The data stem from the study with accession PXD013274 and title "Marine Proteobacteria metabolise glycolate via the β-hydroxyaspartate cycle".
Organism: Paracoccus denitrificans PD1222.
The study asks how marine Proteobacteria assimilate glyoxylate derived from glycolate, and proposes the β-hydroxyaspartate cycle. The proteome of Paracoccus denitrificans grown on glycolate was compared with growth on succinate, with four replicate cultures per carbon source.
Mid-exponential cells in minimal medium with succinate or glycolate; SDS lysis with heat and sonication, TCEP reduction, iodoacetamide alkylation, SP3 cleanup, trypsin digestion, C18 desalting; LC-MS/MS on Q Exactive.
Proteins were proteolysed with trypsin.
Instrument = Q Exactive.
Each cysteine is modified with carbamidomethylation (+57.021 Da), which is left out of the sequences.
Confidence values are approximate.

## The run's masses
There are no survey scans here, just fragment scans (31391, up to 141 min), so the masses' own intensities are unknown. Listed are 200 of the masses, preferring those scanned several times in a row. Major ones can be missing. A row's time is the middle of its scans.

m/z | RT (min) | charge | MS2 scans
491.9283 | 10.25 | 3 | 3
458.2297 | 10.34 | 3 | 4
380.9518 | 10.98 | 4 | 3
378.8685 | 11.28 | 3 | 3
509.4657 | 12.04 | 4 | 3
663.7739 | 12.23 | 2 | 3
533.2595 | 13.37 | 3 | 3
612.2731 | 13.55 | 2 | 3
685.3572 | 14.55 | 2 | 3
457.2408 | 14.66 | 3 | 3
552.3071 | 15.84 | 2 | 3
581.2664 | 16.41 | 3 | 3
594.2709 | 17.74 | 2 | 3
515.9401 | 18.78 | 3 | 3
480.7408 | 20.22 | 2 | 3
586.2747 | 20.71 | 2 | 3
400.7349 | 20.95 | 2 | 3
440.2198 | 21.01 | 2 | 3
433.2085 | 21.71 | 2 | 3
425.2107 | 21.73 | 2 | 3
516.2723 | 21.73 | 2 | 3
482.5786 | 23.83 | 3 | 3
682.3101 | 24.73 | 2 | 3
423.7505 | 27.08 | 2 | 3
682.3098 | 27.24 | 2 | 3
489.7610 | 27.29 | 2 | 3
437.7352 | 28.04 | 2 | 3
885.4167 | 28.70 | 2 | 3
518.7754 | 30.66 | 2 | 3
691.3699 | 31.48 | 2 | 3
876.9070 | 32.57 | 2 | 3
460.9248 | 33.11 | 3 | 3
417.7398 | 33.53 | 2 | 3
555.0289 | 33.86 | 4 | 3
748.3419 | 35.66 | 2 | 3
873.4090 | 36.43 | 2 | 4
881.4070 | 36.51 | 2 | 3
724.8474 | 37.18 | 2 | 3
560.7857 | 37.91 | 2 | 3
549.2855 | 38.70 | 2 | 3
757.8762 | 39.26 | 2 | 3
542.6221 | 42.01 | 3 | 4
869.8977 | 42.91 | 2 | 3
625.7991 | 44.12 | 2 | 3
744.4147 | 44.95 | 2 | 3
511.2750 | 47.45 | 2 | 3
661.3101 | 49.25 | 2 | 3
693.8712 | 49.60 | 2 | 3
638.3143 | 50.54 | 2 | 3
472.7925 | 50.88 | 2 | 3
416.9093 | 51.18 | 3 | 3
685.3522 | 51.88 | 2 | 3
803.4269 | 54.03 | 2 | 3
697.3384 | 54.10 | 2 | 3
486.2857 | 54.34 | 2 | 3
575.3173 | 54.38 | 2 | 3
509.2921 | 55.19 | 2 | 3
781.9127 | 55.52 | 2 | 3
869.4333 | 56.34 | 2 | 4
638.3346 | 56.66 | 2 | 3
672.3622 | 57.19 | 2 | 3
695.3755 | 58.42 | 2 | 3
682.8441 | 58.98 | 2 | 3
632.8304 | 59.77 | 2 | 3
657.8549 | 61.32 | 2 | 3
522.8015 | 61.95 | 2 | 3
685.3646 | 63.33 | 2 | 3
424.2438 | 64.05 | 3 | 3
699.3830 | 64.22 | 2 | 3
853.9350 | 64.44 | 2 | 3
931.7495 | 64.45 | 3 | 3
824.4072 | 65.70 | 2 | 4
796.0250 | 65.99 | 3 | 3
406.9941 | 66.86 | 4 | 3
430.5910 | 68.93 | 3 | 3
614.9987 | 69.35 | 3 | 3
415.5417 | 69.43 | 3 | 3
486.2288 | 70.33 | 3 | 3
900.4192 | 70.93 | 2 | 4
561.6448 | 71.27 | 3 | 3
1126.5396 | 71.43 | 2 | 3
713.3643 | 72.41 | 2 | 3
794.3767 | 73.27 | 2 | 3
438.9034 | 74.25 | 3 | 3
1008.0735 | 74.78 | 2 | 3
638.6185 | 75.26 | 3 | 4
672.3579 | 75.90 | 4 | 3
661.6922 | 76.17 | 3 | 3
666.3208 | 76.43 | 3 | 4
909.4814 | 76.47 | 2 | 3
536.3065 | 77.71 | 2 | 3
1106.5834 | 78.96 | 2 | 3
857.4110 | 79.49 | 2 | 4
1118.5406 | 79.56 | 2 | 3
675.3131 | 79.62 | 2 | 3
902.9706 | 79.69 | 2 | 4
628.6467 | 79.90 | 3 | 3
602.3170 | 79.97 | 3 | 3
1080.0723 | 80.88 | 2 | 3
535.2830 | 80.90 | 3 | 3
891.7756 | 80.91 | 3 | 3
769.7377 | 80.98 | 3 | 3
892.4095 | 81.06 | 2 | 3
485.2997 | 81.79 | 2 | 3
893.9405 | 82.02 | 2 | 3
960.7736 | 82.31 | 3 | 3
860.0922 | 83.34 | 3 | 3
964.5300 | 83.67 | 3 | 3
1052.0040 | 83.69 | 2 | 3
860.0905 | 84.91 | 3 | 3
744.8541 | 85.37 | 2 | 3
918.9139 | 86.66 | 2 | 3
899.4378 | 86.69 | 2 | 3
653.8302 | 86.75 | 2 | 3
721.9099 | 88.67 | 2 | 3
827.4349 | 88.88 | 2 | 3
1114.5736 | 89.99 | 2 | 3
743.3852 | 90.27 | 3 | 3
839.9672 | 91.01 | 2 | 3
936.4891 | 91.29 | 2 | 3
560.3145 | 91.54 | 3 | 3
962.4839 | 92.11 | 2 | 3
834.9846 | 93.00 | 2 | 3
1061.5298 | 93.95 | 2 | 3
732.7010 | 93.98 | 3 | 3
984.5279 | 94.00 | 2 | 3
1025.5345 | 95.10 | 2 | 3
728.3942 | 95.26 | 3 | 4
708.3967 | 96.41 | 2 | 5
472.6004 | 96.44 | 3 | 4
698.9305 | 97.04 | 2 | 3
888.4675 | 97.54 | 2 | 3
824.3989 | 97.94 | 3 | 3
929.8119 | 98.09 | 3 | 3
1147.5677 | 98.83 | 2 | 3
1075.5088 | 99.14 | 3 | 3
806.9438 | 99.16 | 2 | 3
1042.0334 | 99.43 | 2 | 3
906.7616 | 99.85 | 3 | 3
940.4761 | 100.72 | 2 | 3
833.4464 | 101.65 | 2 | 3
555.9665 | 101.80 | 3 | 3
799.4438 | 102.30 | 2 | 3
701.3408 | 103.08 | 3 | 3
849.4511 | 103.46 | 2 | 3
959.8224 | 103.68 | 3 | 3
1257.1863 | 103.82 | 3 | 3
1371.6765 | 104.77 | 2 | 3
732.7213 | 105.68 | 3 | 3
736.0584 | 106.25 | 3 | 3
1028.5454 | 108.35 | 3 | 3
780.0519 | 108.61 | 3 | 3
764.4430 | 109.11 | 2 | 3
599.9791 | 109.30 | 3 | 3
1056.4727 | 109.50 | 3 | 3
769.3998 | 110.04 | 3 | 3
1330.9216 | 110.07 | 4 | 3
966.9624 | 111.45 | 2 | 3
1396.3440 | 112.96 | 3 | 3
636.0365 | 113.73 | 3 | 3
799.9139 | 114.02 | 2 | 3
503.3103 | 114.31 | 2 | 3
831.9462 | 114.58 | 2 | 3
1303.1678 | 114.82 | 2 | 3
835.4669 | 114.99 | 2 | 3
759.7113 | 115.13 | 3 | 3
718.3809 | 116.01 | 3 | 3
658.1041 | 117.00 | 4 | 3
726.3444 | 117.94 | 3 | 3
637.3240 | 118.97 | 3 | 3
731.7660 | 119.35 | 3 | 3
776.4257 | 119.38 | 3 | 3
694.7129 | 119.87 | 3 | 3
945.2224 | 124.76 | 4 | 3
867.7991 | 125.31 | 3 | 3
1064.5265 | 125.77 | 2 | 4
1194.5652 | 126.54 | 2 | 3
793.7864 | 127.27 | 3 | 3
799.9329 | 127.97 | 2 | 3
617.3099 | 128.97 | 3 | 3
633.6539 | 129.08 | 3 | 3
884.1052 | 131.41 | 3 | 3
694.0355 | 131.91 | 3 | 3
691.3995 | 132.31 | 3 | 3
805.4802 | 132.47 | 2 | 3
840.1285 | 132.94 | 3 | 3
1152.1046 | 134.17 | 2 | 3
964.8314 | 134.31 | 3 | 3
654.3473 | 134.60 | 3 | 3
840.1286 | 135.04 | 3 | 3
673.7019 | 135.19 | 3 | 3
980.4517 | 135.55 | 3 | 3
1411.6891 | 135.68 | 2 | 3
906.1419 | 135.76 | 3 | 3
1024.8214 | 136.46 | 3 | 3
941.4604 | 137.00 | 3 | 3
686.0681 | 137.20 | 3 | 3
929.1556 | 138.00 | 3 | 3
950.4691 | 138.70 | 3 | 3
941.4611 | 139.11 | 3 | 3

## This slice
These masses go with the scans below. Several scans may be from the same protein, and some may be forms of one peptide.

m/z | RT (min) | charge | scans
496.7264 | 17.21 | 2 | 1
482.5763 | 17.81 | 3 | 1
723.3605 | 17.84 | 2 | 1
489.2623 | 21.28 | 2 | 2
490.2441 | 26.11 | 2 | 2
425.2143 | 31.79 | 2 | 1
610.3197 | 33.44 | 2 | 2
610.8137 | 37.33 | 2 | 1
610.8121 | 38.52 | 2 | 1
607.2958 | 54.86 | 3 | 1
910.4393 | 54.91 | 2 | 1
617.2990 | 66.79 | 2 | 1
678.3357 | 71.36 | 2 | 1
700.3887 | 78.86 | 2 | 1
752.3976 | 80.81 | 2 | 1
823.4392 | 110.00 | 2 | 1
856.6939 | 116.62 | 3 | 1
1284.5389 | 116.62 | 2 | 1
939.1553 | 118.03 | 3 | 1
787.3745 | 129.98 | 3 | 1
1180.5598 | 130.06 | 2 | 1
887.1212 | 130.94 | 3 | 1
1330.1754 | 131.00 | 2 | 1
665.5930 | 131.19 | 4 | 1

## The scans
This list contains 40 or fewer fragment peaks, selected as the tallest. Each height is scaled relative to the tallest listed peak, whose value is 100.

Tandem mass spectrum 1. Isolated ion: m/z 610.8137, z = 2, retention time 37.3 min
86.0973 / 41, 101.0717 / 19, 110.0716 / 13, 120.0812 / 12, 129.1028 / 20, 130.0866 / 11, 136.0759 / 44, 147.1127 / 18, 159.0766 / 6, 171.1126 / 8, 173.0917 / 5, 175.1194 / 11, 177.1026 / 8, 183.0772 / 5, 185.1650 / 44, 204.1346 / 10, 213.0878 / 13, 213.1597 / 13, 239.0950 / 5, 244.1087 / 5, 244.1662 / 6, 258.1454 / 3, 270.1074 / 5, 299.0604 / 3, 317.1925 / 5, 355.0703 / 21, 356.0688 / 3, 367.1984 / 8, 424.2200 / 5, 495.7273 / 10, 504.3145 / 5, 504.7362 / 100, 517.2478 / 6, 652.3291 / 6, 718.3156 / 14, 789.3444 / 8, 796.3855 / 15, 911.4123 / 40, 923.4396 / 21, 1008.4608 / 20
Interpreted peaks:
147.1127 y1
652.3291 y6
796.3855 y8
911.4123 y9
1008.4608 y10
504.7362 y10²⁺
213.1597 b2
129.1028 y1-H2O
130.0866 y1-NH3
258.1454 y2-H2O
495.7273 y10-H2O²⁺
185.1650 a2
213.0878 internal-PD
270.1074 internal-PDG
86.0973 immonium L/I
120.0812 immonium F
Peptide: VIPDGSGAFTEK, probability 90%

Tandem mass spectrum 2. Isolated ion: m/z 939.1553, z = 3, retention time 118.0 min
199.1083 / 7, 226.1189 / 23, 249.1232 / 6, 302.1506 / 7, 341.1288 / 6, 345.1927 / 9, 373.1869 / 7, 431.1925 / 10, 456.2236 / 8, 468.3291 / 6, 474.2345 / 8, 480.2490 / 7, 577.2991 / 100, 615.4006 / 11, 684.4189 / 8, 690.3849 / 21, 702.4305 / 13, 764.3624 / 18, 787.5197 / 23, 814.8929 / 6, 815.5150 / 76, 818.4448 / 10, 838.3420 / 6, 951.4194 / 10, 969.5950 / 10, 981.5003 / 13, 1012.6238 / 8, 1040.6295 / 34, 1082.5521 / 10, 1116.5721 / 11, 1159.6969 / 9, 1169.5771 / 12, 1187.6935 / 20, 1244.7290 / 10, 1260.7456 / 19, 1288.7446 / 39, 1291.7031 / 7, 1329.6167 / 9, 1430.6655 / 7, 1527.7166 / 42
Interpreted peaks:
480.2490 y4
577.2991 y5
690.3849 y6
818.4448 y7
981.5003 y8
1082.5521 y9
1169.5771 y10
1329.6167 y11
1430.6655 y12
1527.7166 y13
764.3624 y13²⁺
814.8929 y14²⁺
468.3291 b4
615.4006 b5
702.4305 b6
815.5150 b7
969.5950 b9
1040.6295 b10
1187.6935 b11
1288.7446 b12
684.4189 b6-H2O
787.5197 a7
1159.6969 a11
1260.7456 a12
199.1083 internal-TP
226.1189 internal-PGA
249.1232 internal-FT
302.1506 internal-PGF
373.1869 internal-PGAF
431.1925 internal-PGFE
474.2345 internal-PGAFT
Peptide: RVVLFSLPGAFTPTCSTYQLPGFEK, probability 99%

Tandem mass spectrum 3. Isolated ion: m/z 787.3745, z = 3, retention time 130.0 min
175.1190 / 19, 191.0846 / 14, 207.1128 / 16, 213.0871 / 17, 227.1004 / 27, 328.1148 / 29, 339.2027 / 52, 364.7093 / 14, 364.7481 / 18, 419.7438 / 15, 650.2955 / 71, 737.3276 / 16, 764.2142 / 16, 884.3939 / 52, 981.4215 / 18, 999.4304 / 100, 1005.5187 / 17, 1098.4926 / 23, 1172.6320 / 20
Interpreted peaks:
175.1190 y1
650.2955 y6
737.3276 y7
884.3939 y8
999.4304 y9
1098.4926 y10
1005.5187 b9
981.4215 y9-H2O
191.0846 a2
339.2027 internal-PLQ
Peptide: SMPLQATYLAWVDFSGTGMER, probability 90%

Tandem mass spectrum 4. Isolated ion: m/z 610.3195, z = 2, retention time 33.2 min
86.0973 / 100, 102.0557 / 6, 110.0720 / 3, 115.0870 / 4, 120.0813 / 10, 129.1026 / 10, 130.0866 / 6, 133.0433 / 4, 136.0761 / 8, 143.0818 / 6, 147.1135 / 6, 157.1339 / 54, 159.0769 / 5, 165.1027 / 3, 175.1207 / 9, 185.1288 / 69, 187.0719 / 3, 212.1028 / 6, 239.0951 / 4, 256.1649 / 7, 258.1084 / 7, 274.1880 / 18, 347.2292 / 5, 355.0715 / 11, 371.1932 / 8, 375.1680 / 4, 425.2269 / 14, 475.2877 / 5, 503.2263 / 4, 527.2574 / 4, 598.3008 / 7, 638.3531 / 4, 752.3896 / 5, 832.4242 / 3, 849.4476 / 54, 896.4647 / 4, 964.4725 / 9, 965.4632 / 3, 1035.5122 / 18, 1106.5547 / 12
Interpreted peaks:
147.1135 y1
347.2292 y3
475.2877 y4
638.3531 y5
752.3896 y6
849.4476 y7
425.2269 y7²⁺
964.4725 y8
1035.5122 y9
1106.5547 y10
185.1288 b2
256.1649 b3
371.1932 b4
129.1026 y1-H2O
130.0866 y1-NH3
832.4242 y7-NH3
157.1339 a2
115.0870 internal-AA-CO
143.0818 internal-AA
159.0769 internal-AD-CO
187.0719 internal-AD
212.1028 internal-PN
258.1084 internal-AAD
375.1680 internal-PNY
503.2263 internal-PNYQ
86.0973 immonium L/I
136.0761 immonium Y
Peptide: IAADPNYQSLK, probability 99%

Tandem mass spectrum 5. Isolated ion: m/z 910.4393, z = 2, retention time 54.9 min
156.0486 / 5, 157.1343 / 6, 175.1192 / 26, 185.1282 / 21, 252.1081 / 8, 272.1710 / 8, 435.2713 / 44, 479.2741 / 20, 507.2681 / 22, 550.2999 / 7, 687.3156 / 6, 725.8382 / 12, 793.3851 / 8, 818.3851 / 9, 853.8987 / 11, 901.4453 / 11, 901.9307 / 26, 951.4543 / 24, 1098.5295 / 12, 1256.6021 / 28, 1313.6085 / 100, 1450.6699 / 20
Interpreted peaks:
175.1192 y1
435.2713 y3
550.2999 y4
793.3851 y7
951.4543 y9
1098.5295 y10
1256.6021 y12
1313.6085 y13
1450.6699 y14
725.8382 y14²⁺
818.3851 y16²⁺
853.8987 y17²⁺
185.1282 b2
507.2681 b5
157.1343 a2
479.2741 a5
901.4453 parent-H2O²⁺
901.9307 parent-NH3²⁺
252.1081 internal-NH
Peptide: IAANHGGTFGTGGEDFLR, probability 99%

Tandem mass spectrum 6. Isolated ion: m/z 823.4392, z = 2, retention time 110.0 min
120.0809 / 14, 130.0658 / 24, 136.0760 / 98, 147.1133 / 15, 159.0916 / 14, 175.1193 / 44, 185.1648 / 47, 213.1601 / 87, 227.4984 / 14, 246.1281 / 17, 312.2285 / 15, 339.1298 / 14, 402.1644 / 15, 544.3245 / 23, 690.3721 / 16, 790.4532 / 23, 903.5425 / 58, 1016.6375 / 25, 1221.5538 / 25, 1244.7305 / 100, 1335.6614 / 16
Interpreted peaks:
175.1193 y1
544.3245 y5
790.4532 y7
903.5425 y8
1016.6375 y9
1244.7305 y11
402.1644 b4
120.0809 immonium F
Peptide: QDGTPMILFVGQIAR, probability 90%

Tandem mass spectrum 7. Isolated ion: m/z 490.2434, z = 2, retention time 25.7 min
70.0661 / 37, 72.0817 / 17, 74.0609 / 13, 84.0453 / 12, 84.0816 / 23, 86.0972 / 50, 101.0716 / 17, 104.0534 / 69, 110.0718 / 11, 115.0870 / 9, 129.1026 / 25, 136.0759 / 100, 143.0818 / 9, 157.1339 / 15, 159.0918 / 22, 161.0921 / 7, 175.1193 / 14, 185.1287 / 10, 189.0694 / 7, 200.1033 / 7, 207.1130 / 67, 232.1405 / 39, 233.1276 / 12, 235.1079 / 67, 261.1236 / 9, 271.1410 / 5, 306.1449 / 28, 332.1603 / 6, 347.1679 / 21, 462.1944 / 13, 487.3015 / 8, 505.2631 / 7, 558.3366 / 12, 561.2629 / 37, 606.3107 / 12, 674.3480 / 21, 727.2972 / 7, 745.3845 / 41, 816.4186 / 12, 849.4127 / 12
Interpreted peaks:
175.1193 y1
232.1405 y2
347.1679 y3
462.1944 y4
561.2629 y5
674.3480 y6
745.3845 y7
816.4186 y8
235.1079 b2
306.1449 b3
207.1130 a2
115.0870 internal-AA-CO
143.0818 internal-AA
157.1339 internal-AI-CO
185.1287 internal-AI
72.0817 immonium V
86.0972 immonium L/I
136.0759 immonium Y
Peptide: YAAIVDDGR, probability 90%

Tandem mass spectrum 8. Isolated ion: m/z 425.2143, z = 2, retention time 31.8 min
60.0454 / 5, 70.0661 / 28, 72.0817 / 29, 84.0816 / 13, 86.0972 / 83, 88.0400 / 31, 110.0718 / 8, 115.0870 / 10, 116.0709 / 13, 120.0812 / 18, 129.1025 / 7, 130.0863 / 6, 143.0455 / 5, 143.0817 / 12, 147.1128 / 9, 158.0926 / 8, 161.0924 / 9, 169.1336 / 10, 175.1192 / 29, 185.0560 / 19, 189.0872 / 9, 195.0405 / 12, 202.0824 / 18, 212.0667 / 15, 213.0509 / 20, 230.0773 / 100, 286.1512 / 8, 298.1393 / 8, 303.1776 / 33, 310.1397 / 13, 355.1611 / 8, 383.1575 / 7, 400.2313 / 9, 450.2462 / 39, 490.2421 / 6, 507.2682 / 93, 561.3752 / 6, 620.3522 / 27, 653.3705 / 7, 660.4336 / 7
Interpreted peaks:
175.1192 y1
303.1776 y3
450.2462 y4
507.2682 y5
620.3522 y6
230.0773 b2
158.0926 y1-NH3
286.1512 y3-NH3
490.2421 y5-NH3
212.0667 b2-H2O
213.0509 b2-NH3
383.1575 b4-NH3
88.0400 a1
202.0824 a2
86.0972 immonium L/I
120.0812 immonium F
Peptide: DNLGFGAR, probability 99%

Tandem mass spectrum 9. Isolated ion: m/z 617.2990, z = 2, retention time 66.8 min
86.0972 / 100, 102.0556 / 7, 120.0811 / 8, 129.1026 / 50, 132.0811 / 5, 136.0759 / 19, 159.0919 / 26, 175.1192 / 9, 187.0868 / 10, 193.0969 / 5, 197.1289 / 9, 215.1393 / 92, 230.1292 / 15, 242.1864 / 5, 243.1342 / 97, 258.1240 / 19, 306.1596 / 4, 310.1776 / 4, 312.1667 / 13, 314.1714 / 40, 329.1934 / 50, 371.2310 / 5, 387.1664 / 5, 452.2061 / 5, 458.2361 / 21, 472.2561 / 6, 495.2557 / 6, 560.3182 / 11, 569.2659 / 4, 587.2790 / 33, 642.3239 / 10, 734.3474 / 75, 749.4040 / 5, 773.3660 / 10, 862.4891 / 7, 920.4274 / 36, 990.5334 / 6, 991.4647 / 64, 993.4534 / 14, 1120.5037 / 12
Interpreted peaks:
175.1192 y1
329.1934 y3
458.2361 y4
587.2790 y5
734.3474 y6
920.4274 y7
991.4647 y8
1120.5037 y9
243.1342 b2
314.1714 b3
312.1667 y3-NH3
569.2659 y5-H2O
452.2061 y7-NH3²⁺
215.1393 a2
230.1292 internal-AW-CO
258.1240 internal-AW
387.1664 internal-EAW
86.0972 immonium L/I
102.0556 immonium E
120.0811 immonium F
159.0919 immonium W
Peptide: IEAWFEEPGR, probability 99%
Looks chimeric with: EIGYMFGQYK (2+, m/z 618.29): y2 310.1776, y4 495.2557, y5 642.3239, y6 773.3660, y8 993.4534

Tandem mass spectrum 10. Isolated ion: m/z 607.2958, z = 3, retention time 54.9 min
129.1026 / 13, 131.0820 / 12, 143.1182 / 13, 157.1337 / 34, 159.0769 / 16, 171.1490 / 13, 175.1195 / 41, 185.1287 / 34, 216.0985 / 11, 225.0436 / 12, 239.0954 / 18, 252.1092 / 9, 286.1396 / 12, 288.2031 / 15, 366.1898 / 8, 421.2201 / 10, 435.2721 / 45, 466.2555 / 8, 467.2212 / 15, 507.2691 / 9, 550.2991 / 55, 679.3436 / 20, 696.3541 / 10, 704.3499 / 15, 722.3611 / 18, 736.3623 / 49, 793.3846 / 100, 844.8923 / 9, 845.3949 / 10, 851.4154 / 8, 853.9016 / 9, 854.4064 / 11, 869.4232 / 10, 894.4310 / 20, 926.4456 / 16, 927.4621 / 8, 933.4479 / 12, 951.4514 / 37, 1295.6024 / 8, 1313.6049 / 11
Same neutral mass as scan 5, in a different charge state and at about the same time. Shared peaks include that scan's b5, y1, y3, y4, y7, y9, y13 and y17²⁺.
Interpreted peaks:
175.1195 y1
288.2031 y2
435.2721 y3
550.2991 y4
679.3436 y5
736.3623 y6
793.3846 y7
894.4310 y8
951.4514 y9
1313.6049 y13
853.9016 y17²⁺
185.1287 b2
507.2691 b5
722.3611 b8
869.4232 b9
926.4456 b10
933.4479 y9-H2O
467.2212 y9-H2O²⁺
1295.6024 y13-H2O
844.8923 y17-H2O²⁺
845.3949 y17-NH3²⁺
704.3499 b8-H2O
851.4154 b9-H2O
157.1337 a2
131.0820 internal-GT-CO
159.0769 internal-GT
216.0985 internal-GGT
252.1092 internal-NH
854.4064 y17²⁺ isotope
Peptide: IAANHGGTFGTGGEDFLR, probability 99%

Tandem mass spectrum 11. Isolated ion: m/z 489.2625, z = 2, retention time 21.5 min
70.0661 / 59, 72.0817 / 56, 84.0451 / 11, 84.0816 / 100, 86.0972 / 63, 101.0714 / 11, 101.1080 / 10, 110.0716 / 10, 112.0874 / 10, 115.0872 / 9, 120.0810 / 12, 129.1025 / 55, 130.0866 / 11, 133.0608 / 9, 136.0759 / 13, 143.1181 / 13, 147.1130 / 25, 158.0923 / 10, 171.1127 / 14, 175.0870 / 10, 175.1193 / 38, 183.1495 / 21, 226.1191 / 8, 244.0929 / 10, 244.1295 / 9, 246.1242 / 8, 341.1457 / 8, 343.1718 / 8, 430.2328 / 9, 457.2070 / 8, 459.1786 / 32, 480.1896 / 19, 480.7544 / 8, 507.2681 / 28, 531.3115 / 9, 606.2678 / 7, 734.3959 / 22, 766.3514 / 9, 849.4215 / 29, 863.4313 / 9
Interpreted peaks:
175.1193 y1
507.2681 y5
734.3959 y7
849.4215 y8
244.1295 b2
158.0923 y1-NH3
226.1191 b2-H2O
341.1457 b3-NH3
101.1080 a1
480.7544 parent-NH3²⁺
84.0816 immonium K-NH3
86.0972 immonium L/I
112.0874 immonium R-NH3
120.0810 immonium F
Peptide: KDNLGFGAR, probability 99%

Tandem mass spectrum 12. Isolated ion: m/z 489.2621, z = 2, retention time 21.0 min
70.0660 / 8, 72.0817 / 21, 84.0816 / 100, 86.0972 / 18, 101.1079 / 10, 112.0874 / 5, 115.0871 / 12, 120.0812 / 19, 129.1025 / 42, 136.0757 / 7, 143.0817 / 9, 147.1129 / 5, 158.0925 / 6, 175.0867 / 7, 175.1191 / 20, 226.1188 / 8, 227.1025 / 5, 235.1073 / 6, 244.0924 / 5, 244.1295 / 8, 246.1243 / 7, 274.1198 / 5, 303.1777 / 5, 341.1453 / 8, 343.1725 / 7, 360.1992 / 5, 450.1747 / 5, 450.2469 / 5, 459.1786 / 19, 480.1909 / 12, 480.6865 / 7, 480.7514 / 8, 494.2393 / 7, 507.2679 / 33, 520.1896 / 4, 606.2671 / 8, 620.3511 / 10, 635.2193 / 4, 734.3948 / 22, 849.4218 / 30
Same precursor as scan 11. The peaks in common include scan 11's b2, y1, y5, y7 and y8.
Interpreted peaks:
175.1191 y1
303.1777 y3
450.2469 y4
507.2679 y5
620.3511 y6
734.3948 y7
849.4218 y8
244.1295 b2
158.0925 y1-NH3
226.1188 b2-H2O
227.1025 b2-NH3
341.1453 b3-NH3
101.1079 a1
480.7514 parent-NH3²⁺
84.0816 immonium K-NH3
86.0972 immonium L/I
112.0874 immonium R-NH3
120.0812 immonium F
Peptide: KDNLGFGAR, probability 99%

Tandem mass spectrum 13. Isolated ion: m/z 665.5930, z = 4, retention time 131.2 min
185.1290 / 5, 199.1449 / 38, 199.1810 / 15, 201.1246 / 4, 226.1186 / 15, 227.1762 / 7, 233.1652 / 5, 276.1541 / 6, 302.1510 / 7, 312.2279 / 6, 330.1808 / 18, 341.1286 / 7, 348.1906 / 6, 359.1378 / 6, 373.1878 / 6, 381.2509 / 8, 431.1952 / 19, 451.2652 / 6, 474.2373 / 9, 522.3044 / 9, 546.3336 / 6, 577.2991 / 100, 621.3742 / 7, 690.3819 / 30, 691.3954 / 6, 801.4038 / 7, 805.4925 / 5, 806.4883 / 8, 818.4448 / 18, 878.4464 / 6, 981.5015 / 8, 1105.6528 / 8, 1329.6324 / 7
Against scan 2, the neutral mass is about 156.10 Da lighter. The peaks in common include that scan's y5, y6, y7, y8 and y11. Shifted by that mass: scan 2's b4 to 312.2279 (b3 here), b6 to 546.3336 (b5 here).
Interpreted peaks:
276.1541 y2
577.2991 y5
690.3819 y6
818.4448 y7
981.5015 y8
1329.6324 y11
199.1449 b2
312.2279 b3
546.3336 b5
801.4038 y7-NH3
201.1246 internal-SL
226.1186 internal-PGA
302.1510 internal-PGF
330.1808 internal-LFS-H2O
341.1286 internal-PTC-H2O
348.1906 internal-LFS
359.1378 internal-PTC
373.1878 internal-PGAF
431.1952 internal-PGFE
474.2373 internal-PGAFT
Peptide: VVLFSLPGAFTPTCSTYQLPGFEK, probability 90%

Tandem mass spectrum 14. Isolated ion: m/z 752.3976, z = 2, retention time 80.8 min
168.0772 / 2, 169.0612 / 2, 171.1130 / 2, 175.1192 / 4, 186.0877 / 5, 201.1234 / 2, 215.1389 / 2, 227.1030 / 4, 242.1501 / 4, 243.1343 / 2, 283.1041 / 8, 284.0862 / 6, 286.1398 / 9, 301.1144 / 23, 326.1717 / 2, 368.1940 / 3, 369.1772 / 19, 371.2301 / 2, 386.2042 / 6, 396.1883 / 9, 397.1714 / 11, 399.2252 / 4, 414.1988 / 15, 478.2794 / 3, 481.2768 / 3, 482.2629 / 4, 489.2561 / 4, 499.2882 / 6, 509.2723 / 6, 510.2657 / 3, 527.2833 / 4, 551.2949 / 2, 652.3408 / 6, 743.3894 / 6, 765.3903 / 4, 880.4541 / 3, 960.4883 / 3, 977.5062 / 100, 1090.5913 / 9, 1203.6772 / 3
Interpreted peaks:
175.1192 y1
551.2949 y4
652.3408 y5
880.4541 y7
977.5062 y8
489.2561 y8²⁺
1090.5913 y9
1203.6772 y10
186.0877 b2
301.1144 b3
414.1988 b4
527.2833 b5
960.4883 y8-NH3
168.0772 b2-H2O
169.0612 b2-NH3
283.1041 b3-H2O
284.0862 b3-NH3
396.1883 b4-H2O
397.1714 b4-NH3
509.2723 b5-H2O
386.2042 a4
499.2882 a5
743.3894 parent-H2O²⁺
201.1234 internal-VT
227.1030 internal-PE
286.1398 internal-GDL
326.1717 internal-PEV
399.2252 internal-GDLL
Peptide: QGDLLPEVTFQTR, probability 99%

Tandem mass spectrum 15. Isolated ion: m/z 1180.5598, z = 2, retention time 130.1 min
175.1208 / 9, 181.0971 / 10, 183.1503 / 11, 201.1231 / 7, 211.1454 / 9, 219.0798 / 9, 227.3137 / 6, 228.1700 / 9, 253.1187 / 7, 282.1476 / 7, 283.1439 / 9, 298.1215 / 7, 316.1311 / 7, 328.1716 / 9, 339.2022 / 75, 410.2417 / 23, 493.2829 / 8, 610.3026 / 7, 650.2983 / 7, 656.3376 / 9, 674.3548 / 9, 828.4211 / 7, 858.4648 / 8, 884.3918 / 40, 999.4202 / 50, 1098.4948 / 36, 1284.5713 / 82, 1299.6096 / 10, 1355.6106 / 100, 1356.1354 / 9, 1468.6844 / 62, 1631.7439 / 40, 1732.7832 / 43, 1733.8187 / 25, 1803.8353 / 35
The same neutral mass as scan 3, in a different charge state and at about the same time. Recurring here: that scan's y1, y6, y8, y9 and y10.
Interpreted peaks:
175.1208 y1
650.2983 y6
884.3918 y8
999.4202 y9
1098.4948 y10
1284.5713 y11
1355.6106 y12
1468.6844 y13
1631.7439 y14
1732.7832 y15
1803.8353 y16
219.0798 b2
316.1311 b3
298.1215 b3-H2O
610.3026 b6-H2O
183.1503 internal-PL-CO
211.1454 internal-PL
339.2022 internal-PLQ
410.2417 internal-PLQA
674.3548 internal-PLQATY
Peptide: SMPLQATYLAWVDFSGTGMER, probability 99%

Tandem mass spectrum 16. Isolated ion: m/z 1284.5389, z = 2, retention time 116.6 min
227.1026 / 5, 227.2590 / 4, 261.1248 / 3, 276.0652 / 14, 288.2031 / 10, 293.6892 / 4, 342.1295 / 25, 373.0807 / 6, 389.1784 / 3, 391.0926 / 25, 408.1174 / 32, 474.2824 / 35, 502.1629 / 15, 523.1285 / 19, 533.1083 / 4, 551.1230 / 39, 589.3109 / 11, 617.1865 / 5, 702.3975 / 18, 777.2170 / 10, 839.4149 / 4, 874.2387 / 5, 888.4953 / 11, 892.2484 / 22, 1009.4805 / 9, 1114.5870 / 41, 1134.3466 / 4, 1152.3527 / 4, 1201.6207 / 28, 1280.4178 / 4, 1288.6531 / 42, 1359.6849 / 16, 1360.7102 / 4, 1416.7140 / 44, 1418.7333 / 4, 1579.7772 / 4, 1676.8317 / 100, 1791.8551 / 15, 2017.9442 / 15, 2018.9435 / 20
Interpreted peaks:
288.2031 y2
474.2824 y3
589.3109 y4
702.3975 y5
888.4953 y7
1114.5870 y9
1201.6207 y10
1288.6531 y11
1359.6849 y12
1416.7140 y13
1579.7772 y14
1676.8317 y15
1791.8551 y16
2017.9442 y18
1009.4805 y18²⁺
276.0652 b2
391.0926 b3
551.1230 b4
777.2170 b6
892.2484 b7
1152.3527 b9
1280.4178 b11
373.0807 b3-H2O
533.1083 b4-H2O
874.2387 b7-H2O
1134.3466 b9-H2O
523.1285 a4
227.1026 internal-PE
261.1248 internal-PY
342.1295 internal-PED
502.1629 internal-DCPE
2018.9435 y18 isotope
Peptide: CDDCPEDPYGASSPESVLDWLR, probability 99%

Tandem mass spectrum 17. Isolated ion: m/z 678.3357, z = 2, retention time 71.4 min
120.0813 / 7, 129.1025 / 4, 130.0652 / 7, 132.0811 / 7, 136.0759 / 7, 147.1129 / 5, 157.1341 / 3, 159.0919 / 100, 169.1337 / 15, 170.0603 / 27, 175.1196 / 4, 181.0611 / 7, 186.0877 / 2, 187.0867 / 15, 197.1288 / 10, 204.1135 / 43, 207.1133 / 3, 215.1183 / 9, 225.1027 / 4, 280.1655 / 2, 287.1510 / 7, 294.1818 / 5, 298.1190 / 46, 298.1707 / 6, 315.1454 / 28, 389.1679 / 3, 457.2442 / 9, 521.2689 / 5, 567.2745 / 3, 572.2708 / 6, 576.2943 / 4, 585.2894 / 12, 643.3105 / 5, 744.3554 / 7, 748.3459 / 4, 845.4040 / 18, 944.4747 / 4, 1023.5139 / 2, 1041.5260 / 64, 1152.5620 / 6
Interpreted peaks:
147.1129 y1
294.1818 y2
457.2442 y3
572.2708 y4
643.3105 y5
744.3554 y6
845.4040 y7
944.4747 y8
1041.5260 y9
521.2689 y9²⁺
585.2894 y10²⁺
315.1454 b2
129.1025 y1-H2O
1023.5139 y9-H2O
1152.5620 y10-NH3
576.2943 y10-H2O²⁺
298.1190 b2-NH3
287.1510 a2
169.1337 internal-PV-CO
197.1288 internal-PV
389.1679 internal-TTAD
120.0813 immonium F
136.0759 immonium Y
159.0919 immonium W
Peptide: WQPVTTADYFK, probability 99%

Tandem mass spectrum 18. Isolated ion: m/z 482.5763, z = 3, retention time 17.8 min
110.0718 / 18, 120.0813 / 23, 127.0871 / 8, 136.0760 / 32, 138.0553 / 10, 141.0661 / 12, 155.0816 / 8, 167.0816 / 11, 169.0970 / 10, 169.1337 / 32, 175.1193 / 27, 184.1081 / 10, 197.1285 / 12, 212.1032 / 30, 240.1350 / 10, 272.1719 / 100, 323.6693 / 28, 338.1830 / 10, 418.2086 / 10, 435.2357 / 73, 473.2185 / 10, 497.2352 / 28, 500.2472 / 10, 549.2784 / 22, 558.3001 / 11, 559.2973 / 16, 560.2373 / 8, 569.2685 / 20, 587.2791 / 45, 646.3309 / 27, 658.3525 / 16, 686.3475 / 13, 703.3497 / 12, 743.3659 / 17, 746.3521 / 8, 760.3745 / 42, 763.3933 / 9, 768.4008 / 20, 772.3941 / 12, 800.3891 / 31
Interpreted peaks:
175.1193 y1
338.1830 y2
435.2357 y3
549.2784 y4
646.3309 y5
323.6693 y5²⁺
703.3497 y6
760.3745 y7
500.2472 b4
587.2791 b5
686.3475 b6
743.3659 b7
800.3891 b8
418.2086 y3-NH3
569.2685 b5-H2O
658.3525 a6
772.3941 a8
127.0871 internal-GP-CO
155.0816 internal-GP
184.1081 internal-PN-CO
212.1032 internal-PN
136.0760 immonium Y
Peptide: VRDESVGGPNPYR, probability 99%

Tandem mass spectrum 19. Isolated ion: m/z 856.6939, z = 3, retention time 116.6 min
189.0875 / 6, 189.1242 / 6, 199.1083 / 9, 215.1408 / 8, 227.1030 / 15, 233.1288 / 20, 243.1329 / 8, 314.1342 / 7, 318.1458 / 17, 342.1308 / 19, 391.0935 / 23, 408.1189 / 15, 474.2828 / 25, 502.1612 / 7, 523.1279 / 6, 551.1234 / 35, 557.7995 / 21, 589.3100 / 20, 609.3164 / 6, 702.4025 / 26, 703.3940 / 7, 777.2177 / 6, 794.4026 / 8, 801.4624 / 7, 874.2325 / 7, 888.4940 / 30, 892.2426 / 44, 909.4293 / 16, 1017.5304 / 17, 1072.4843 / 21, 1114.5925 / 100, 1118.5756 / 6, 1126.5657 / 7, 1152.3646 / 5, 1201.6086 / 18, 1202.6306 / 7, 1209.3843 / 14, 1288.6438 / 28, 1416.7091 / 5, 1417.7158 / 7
The same neutral mass as scan 16, in a different charge state and at about the same time. Recurring here: that scan's y3, y4, y5, y7, y9, y10, y11 and y13.
Interpreted peaks:
474.2828 y3
589.3100 y4
702.4025 y5
801.4624 y6
888.4940 y7
1017.5304 y8
1114.5925 y9
557.7995 y9²⁺
1201.6086 y10
1288.6438 y11
1416.7091 y13
391.0935 b3
551.1234 b4
777.2177 b6
892.2426 b7
1152.3646 b9
1209.3843 b10
874.2325 b7-H2O
523.1279 a4
199.1083 internal-PE-CO
227.1030 internal-PE
314.1342 internal-SPE
318.1458 internal-PYG
342.1308 internal-PED
502.1612 internal-DCPE
1417.7158 y13 isotope
Peptide: CDDCPEDPYGASSPESVLDWLR, probability 99%

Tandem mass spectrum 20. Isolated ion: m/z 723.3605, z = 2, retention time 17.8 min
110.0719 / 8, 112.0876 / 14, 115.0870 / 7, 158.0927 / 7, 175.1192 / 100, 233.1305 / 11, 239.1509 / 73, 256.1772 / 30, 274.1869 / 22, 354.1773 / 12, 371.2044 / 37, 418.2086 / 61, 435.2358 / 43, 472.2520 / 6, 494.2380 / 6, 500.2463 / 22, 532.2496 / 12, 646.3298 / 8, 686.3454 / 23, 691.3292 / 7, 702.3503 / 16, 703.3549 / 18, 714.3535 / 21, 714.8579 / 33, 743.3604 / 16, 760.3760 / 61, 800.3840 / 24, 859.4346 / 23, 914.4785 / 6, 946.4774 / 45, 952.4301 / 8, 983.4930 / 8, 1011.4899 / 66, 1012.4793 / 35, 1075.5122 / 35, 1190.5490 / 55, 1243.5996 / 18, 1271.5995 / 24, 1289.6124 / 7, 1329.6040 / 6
Same neutral mass as scan 18, at another charge and at about the same time. Shared peaks include scan 18's b6, b7, b8, y1, y3, y5, y6 and y7.
Interpreted peaks:
175.1192 y1
435.2358 y3
646.3298 y5
703.3549 y6
760.3760 y7
859.4346 y8
946.4774 y9
1075.5122 y10
1190.5490 y11
256.1772 b2
371.2044 b3
500.2463 b4
686.3454 b6
743.3604 b7
800.3840 b8
1011.4899 b10
1271.5995 b12
158.0927 y1-NH3
418.2086 y3-NH3
532.2496 y4-NH3
1329.6040 y12-NH3
239.1509 b2-NH3
354.1773 b3-NH3
472.2520 a4
983.4930 a10
714.3535 parent-H2O²⁺
714.8579 parent-NH3²⁺
112.0876 immonium R-NH3
Peptide: VRDESVGGPNPYR, probability 99%

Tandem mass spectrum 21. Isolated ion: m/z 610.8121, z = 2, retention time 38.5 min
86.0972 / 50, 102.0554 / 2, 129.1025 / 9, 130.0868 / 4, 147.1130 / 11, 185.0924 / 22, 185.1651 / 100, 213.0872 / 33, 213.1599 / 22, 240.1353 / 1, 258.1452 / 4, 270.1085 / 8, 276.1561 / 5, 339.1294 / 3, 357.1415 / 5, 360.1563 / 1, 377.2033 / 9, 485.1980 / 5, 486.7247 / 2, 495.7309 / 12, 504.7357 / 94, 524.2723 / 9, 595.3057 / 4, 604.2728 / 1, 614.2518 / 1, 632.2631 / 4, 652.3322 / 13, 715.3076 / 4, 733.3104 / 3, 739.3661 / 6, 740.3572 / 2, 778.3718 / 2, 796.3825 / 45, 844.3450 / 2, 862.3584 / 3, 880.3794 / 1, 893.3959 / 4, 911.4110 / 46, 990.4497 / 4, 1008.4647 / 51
Same precursor as scan 1. Shared peaks include scan 1's b2, y1, y6, y8, y9, y10 and y10²⁺.
Interpreted peaks:
147.1130 y1
276.1561 y2
377.2033 y3
524.2723 y4
595.3057 y5
652.3322 y6
739.3661 y7
796.3825 y8
911.4110 y9
1008.4647 y10
504.7357 y10²⁺
213.1599 b2
129.1025 y1-H2O
130.0868 y1-NH3
258.1452 y2-H2O
778.3718 y8-H2O
893.3959 y9-H2O
990.4497 y10-H2O
495.7309 y10-H2O²⁺
185.1651 a2
185.0924 internal-PD-CO
213.0872 internal-PD
270.1085 internal-PDG
357.1415 internal-PDGS
485.1980 internal-PDGSGA
86.0972 immonium L/I
102.0554 immonium E
Peptide: VIPDGSGAFTEK, probability 99%

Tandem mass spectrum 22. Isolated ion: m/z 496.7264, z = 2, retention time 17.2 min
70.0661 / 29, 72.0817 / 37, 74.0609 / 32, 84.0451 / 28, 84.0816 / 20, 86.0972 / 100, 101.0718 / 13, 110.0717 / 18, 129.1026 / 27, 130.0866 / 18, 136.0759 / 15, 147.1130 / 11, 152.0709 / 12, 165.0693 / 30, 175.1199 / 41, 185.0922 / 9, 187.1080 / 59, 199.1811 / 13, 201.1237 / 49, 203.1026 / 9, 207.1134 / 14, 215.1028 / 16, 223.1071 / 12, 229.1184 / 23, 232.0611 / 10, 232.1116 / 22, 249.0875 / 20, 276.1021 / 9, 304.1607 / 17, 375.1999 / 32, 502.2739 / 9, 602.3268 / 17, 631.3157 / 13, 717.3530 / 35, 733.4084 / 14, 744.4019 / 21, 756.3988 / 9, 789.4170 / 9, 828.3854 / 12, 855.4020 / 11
Interpreted peaks:
175.1199 y1
304.1607 y2
375.1999 y3
602.3268 y5
717.3530 y6
276.1021 b2
828.3854 y7-NH3
84.0451 immonium E-H2O
86.0972 immonium L/I
101.0718 immonium Q
Peptide: M(+15.99)QDNLAER, probability 99%

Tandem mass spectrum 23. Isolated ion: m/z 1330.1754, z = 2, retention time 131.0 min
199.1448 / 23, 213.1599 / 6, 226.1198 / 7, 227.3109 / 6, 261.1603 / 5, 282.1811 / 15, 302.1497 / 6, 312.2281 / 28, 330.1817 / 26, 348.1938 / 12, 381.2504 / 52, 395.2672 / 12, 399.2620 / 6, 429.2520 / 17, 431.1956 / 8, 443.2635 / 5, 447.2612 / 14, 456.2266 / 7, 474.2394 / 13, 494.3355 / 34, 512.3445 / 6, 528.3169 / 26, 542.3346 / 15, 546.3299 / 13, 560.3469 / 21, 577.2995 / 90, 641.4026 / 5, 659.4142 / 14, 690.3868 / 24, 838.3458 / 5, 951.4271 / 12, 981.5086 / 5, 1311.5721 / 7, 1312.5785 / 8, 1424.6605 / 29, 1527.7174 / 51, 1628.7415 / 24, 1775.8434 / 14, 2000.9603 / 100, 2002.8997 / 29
Same neutral mass as scan 13, at another charge and at about the same time. Recurring here: that scan's b2, b3, b5, y5, y6 and y8.
Interpreted peaks:
577.2995 y5
690.3868 y6
981.5086 y8
1527.7174 y13
1775.8434 y15
2000.9603 y18
199.1448 b2
312.2281 b3
546.3299 b5
659.4142 b6
1312.5785 y11-NH3
528.3169 b5-H2O
641.4026 b6-H2O
213.1599 internal-VL
226.1198 internal-PGA
261.1603 internal-LF
302.1497 internal-PGF
330.1817 internal-LFS-H2O
348.1938 internal-LFS
431.1956 internal-PGFE
447.2612 internal-VLFS
474.2394 internal-PGAFT
Peptide: VVLFSLPGAFTPTCSTYQLPGFEK, probability 85%; alternatively none of these, probability 15%

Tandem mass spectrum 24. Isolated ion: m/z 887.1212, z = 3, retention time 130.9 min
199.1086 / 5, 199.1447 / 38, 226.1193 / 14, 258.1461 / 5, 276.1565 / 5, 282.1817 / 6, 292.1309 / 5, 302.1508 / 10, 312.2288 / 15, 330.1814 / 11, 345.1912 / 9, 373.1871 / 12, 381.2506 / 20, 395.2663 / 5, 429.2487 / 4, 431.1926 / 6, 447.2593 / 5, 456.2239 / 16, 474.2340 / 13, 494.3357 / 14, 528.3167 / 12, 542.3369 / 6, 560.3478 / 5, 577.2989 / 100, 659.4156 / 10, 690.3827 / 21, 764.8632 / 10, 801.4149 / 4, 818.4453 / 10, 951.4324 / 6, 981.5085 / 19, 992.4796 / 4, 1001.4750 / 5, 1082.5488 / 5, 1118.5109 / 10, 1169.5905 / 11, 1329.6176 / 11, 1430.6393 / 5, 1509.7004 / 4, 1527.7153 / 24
The same neutral mass as scan 13, in a different charge state and at about the same time. The peaks in common include scan 13's b2, b3, y2, y5, y6, y7, y8 and y11.
Interpreted peaks:
276.1565 y2
577.2989 y5
690.3827 y6
818.4453 y7
981.5085 y8
1082.5488 y9
1169.5905 y10
1329.6176 y11
1527.7153 y13
199.1447 b2
312.2288 b3
659.4156 b6
258.1461 y2-H2O
801.4149 y7-NH3
1509.7004 y13-H2O
528.3167 b5-H2O
199.1086 internal-TP
226.1193 internal-PGA
292.1309 internal-YQ
302.1508 internal-PGF
373.1871 internal-PGAF
431.1926 internal-PGFE
447.2593 internal-VLFS
474.2340 internal-PGAFT
Peptide: VVLFSLPGAFTPTCSTYQLPGFEK, probability 99%

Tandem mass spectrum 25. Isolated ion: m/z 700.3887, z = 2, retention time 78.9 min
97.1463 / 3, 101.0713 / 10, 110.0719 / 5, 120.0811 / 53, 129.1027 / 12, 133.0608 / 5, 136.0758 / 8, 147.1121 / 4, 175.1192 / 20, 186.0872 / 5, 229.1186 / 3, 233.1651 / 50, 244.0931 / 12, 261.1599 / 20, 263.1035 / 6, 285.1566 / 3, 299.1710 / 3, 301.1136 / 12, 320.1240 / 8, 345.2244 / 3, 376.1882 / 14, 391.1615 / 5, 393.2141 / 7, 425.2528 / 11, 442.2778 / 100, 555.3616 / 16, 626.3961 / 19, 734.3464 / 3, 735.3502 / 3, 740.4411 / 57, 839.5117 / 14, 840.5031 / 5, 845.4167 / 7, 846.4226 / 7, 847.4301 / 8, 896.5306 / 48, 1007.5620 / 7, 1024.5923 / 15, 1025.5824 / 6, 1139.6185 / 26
Interpreted peaks:
175.1192 y1
345.2244 y3
442.2778 y4
555.3616 y5
626.3961 y6
740.4411 y7
839.5117 y8
896.5306 y9
1024.5923 y10
1139.6185 y11
261.1599 b2
376.1882 b3
845.4167 b8
425.2528 y4-NH3
1007.5620 y10-NH3
233.1651 a2
186.0872 internal-QG
244.0931 internal-DQ
263.1035 internal-FD
285.1566 internal-QGV
299.1710 internal-NAI
301.1136 internal-DQG
391.1615 internal-FDQ
101.0713 immonium Q
120.0811 immonium F
846.4226 b8 isotope
Peptide: LFDQGVNAIPGIR, probability 99%

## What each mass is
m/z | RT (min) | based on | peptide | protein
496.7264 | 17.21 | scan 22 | M(+15.99)QDNLAER | DUF485 domain-containing protein (A1B9T2)
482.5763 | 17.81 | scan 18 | VRDESVGGPNPYR | Glutathione-dependent peroxiredoxin (A1B1T4)
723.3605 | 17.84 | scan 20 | VRDESVGGPNPYR | Glutathione-dependent peroxiredoxin (A1B1T4)
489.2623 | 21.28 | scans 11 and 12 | KDNLGFGAR | Glutathione-dependent peroxiredoxin (A1B1T4)
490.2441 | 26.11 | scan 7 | YAAIVDDGR | Glutathione-dependent peroxiredoxin (A1B1T4)
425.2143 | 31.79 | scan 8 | DNLGFGAR | Glutathione-dependent peroxiredoxin (A1B1T4)
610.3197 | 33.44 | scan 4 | IAADPNYQSLK | DUF485 domain-containing protein (A1B9T2)
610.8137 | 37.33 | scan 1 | VIPDGSGAFTEK | Glutathione-dependent peroxiredoxin (A1B1T4)
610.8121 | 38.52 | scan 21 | VIPDGSGAFTEK | Glutathione-dependent peroxiredoxin (A1B1T4)
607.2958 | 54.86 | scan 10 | IAANHGGTFGTGGEDFLR | cysteine-S-conjugate beta-lyase (A1AZR6)
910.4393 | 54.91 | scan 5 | IAANHGGTFGTGGEDFLR | cysteine-S-conjugate beta-lyase (A1AZR6)
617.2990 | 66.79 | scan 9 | IEAWFEEPGR | Glutathione-dependent peroxiredoxin (A1B1T4)
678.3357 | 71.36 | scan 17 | WQPVTTADYFK | Glutathione-dependent peroxiredoxin (A1B1T4)
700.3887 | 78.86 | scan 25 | LFDQGVNAIPGIR | cysteine-S-conjugate beta-lyase (A1AZR6)
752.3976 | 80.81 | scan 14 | QGDLLPEVTFQTR | Glutathione-dependent peroxiredoxin (A1B1T4)
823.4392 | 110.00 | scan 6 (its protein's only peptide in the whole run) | QDGTPMILFVGQIAR | Thiamine pyrophosphate enzyme TPP binding domain protein (A1AZQ1) (rests on one peptide)
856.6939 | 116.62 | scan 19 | CDDCPEDPYGASSPESVLDWLR | Glutathione-dependent peroxiredoxin (A1B1T4)
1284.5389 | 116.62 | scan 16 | CDDCPEDPYGASSPESVLDWLR | Glutathione-dependent peroxiredoxin (A1B1T4)
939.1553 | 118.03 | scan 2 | RVVLFSLPGAFTPTCSTYQLPGFEK | Glutathione-dependent peroxiredoxin (A1B1T4)
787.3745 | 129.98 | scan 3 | SMPLQATYLAWVDFSGTGMER | cysteine-S-conjugate beta-lyase (A1AZR6)
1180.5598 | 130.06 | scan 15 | SMPLQATYLAWVDFSGTGMER | cysteine-S-conjugate beta-lyase (A1AZR6)
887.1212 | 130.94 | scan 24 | VVLFSLPGAFTPTCSTYQLPGFEK | Glutathione-dependent peroxiredoxin (A1B1T4)
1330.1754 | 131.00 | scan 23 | VVLFSLPGAFTPTCSTYQLPGFEK | Glutathione-dependent peroxiredoxin (A1B1T4)
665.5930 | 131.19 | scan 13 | VVLFSLPGAFTPTCSTYQLPGFEK | Glutathione-dependent peroxiredoxin (A1B1T4)

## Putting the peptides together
- Scans 1, 2, 7, 8, 9, 11, 12, 13, 14, 16, 17, 18, 19, 20, 21, 23 and 24: 11 peptides of Glutathione-dependent peroxiredoxin (Pden_1377, A1B1T4). These scans cover residues 9-45, 48-72, 110-121, 128-136 and 140-180 of its 188 residues.
- Scans 3, 5, 10, 15 and 25: 3 peptides of cysteine-S-conjugate beta-lyase (Pden_0648, A1AZR6). These scans cover residues 306-339 and 352-369 of its 394 residues.
- Scans 4 and 22: 2 peptides of DUF485 domain-containing protein (Pden_4212, A1B9T2). These scans cover residues 1-19 of its 102 residues.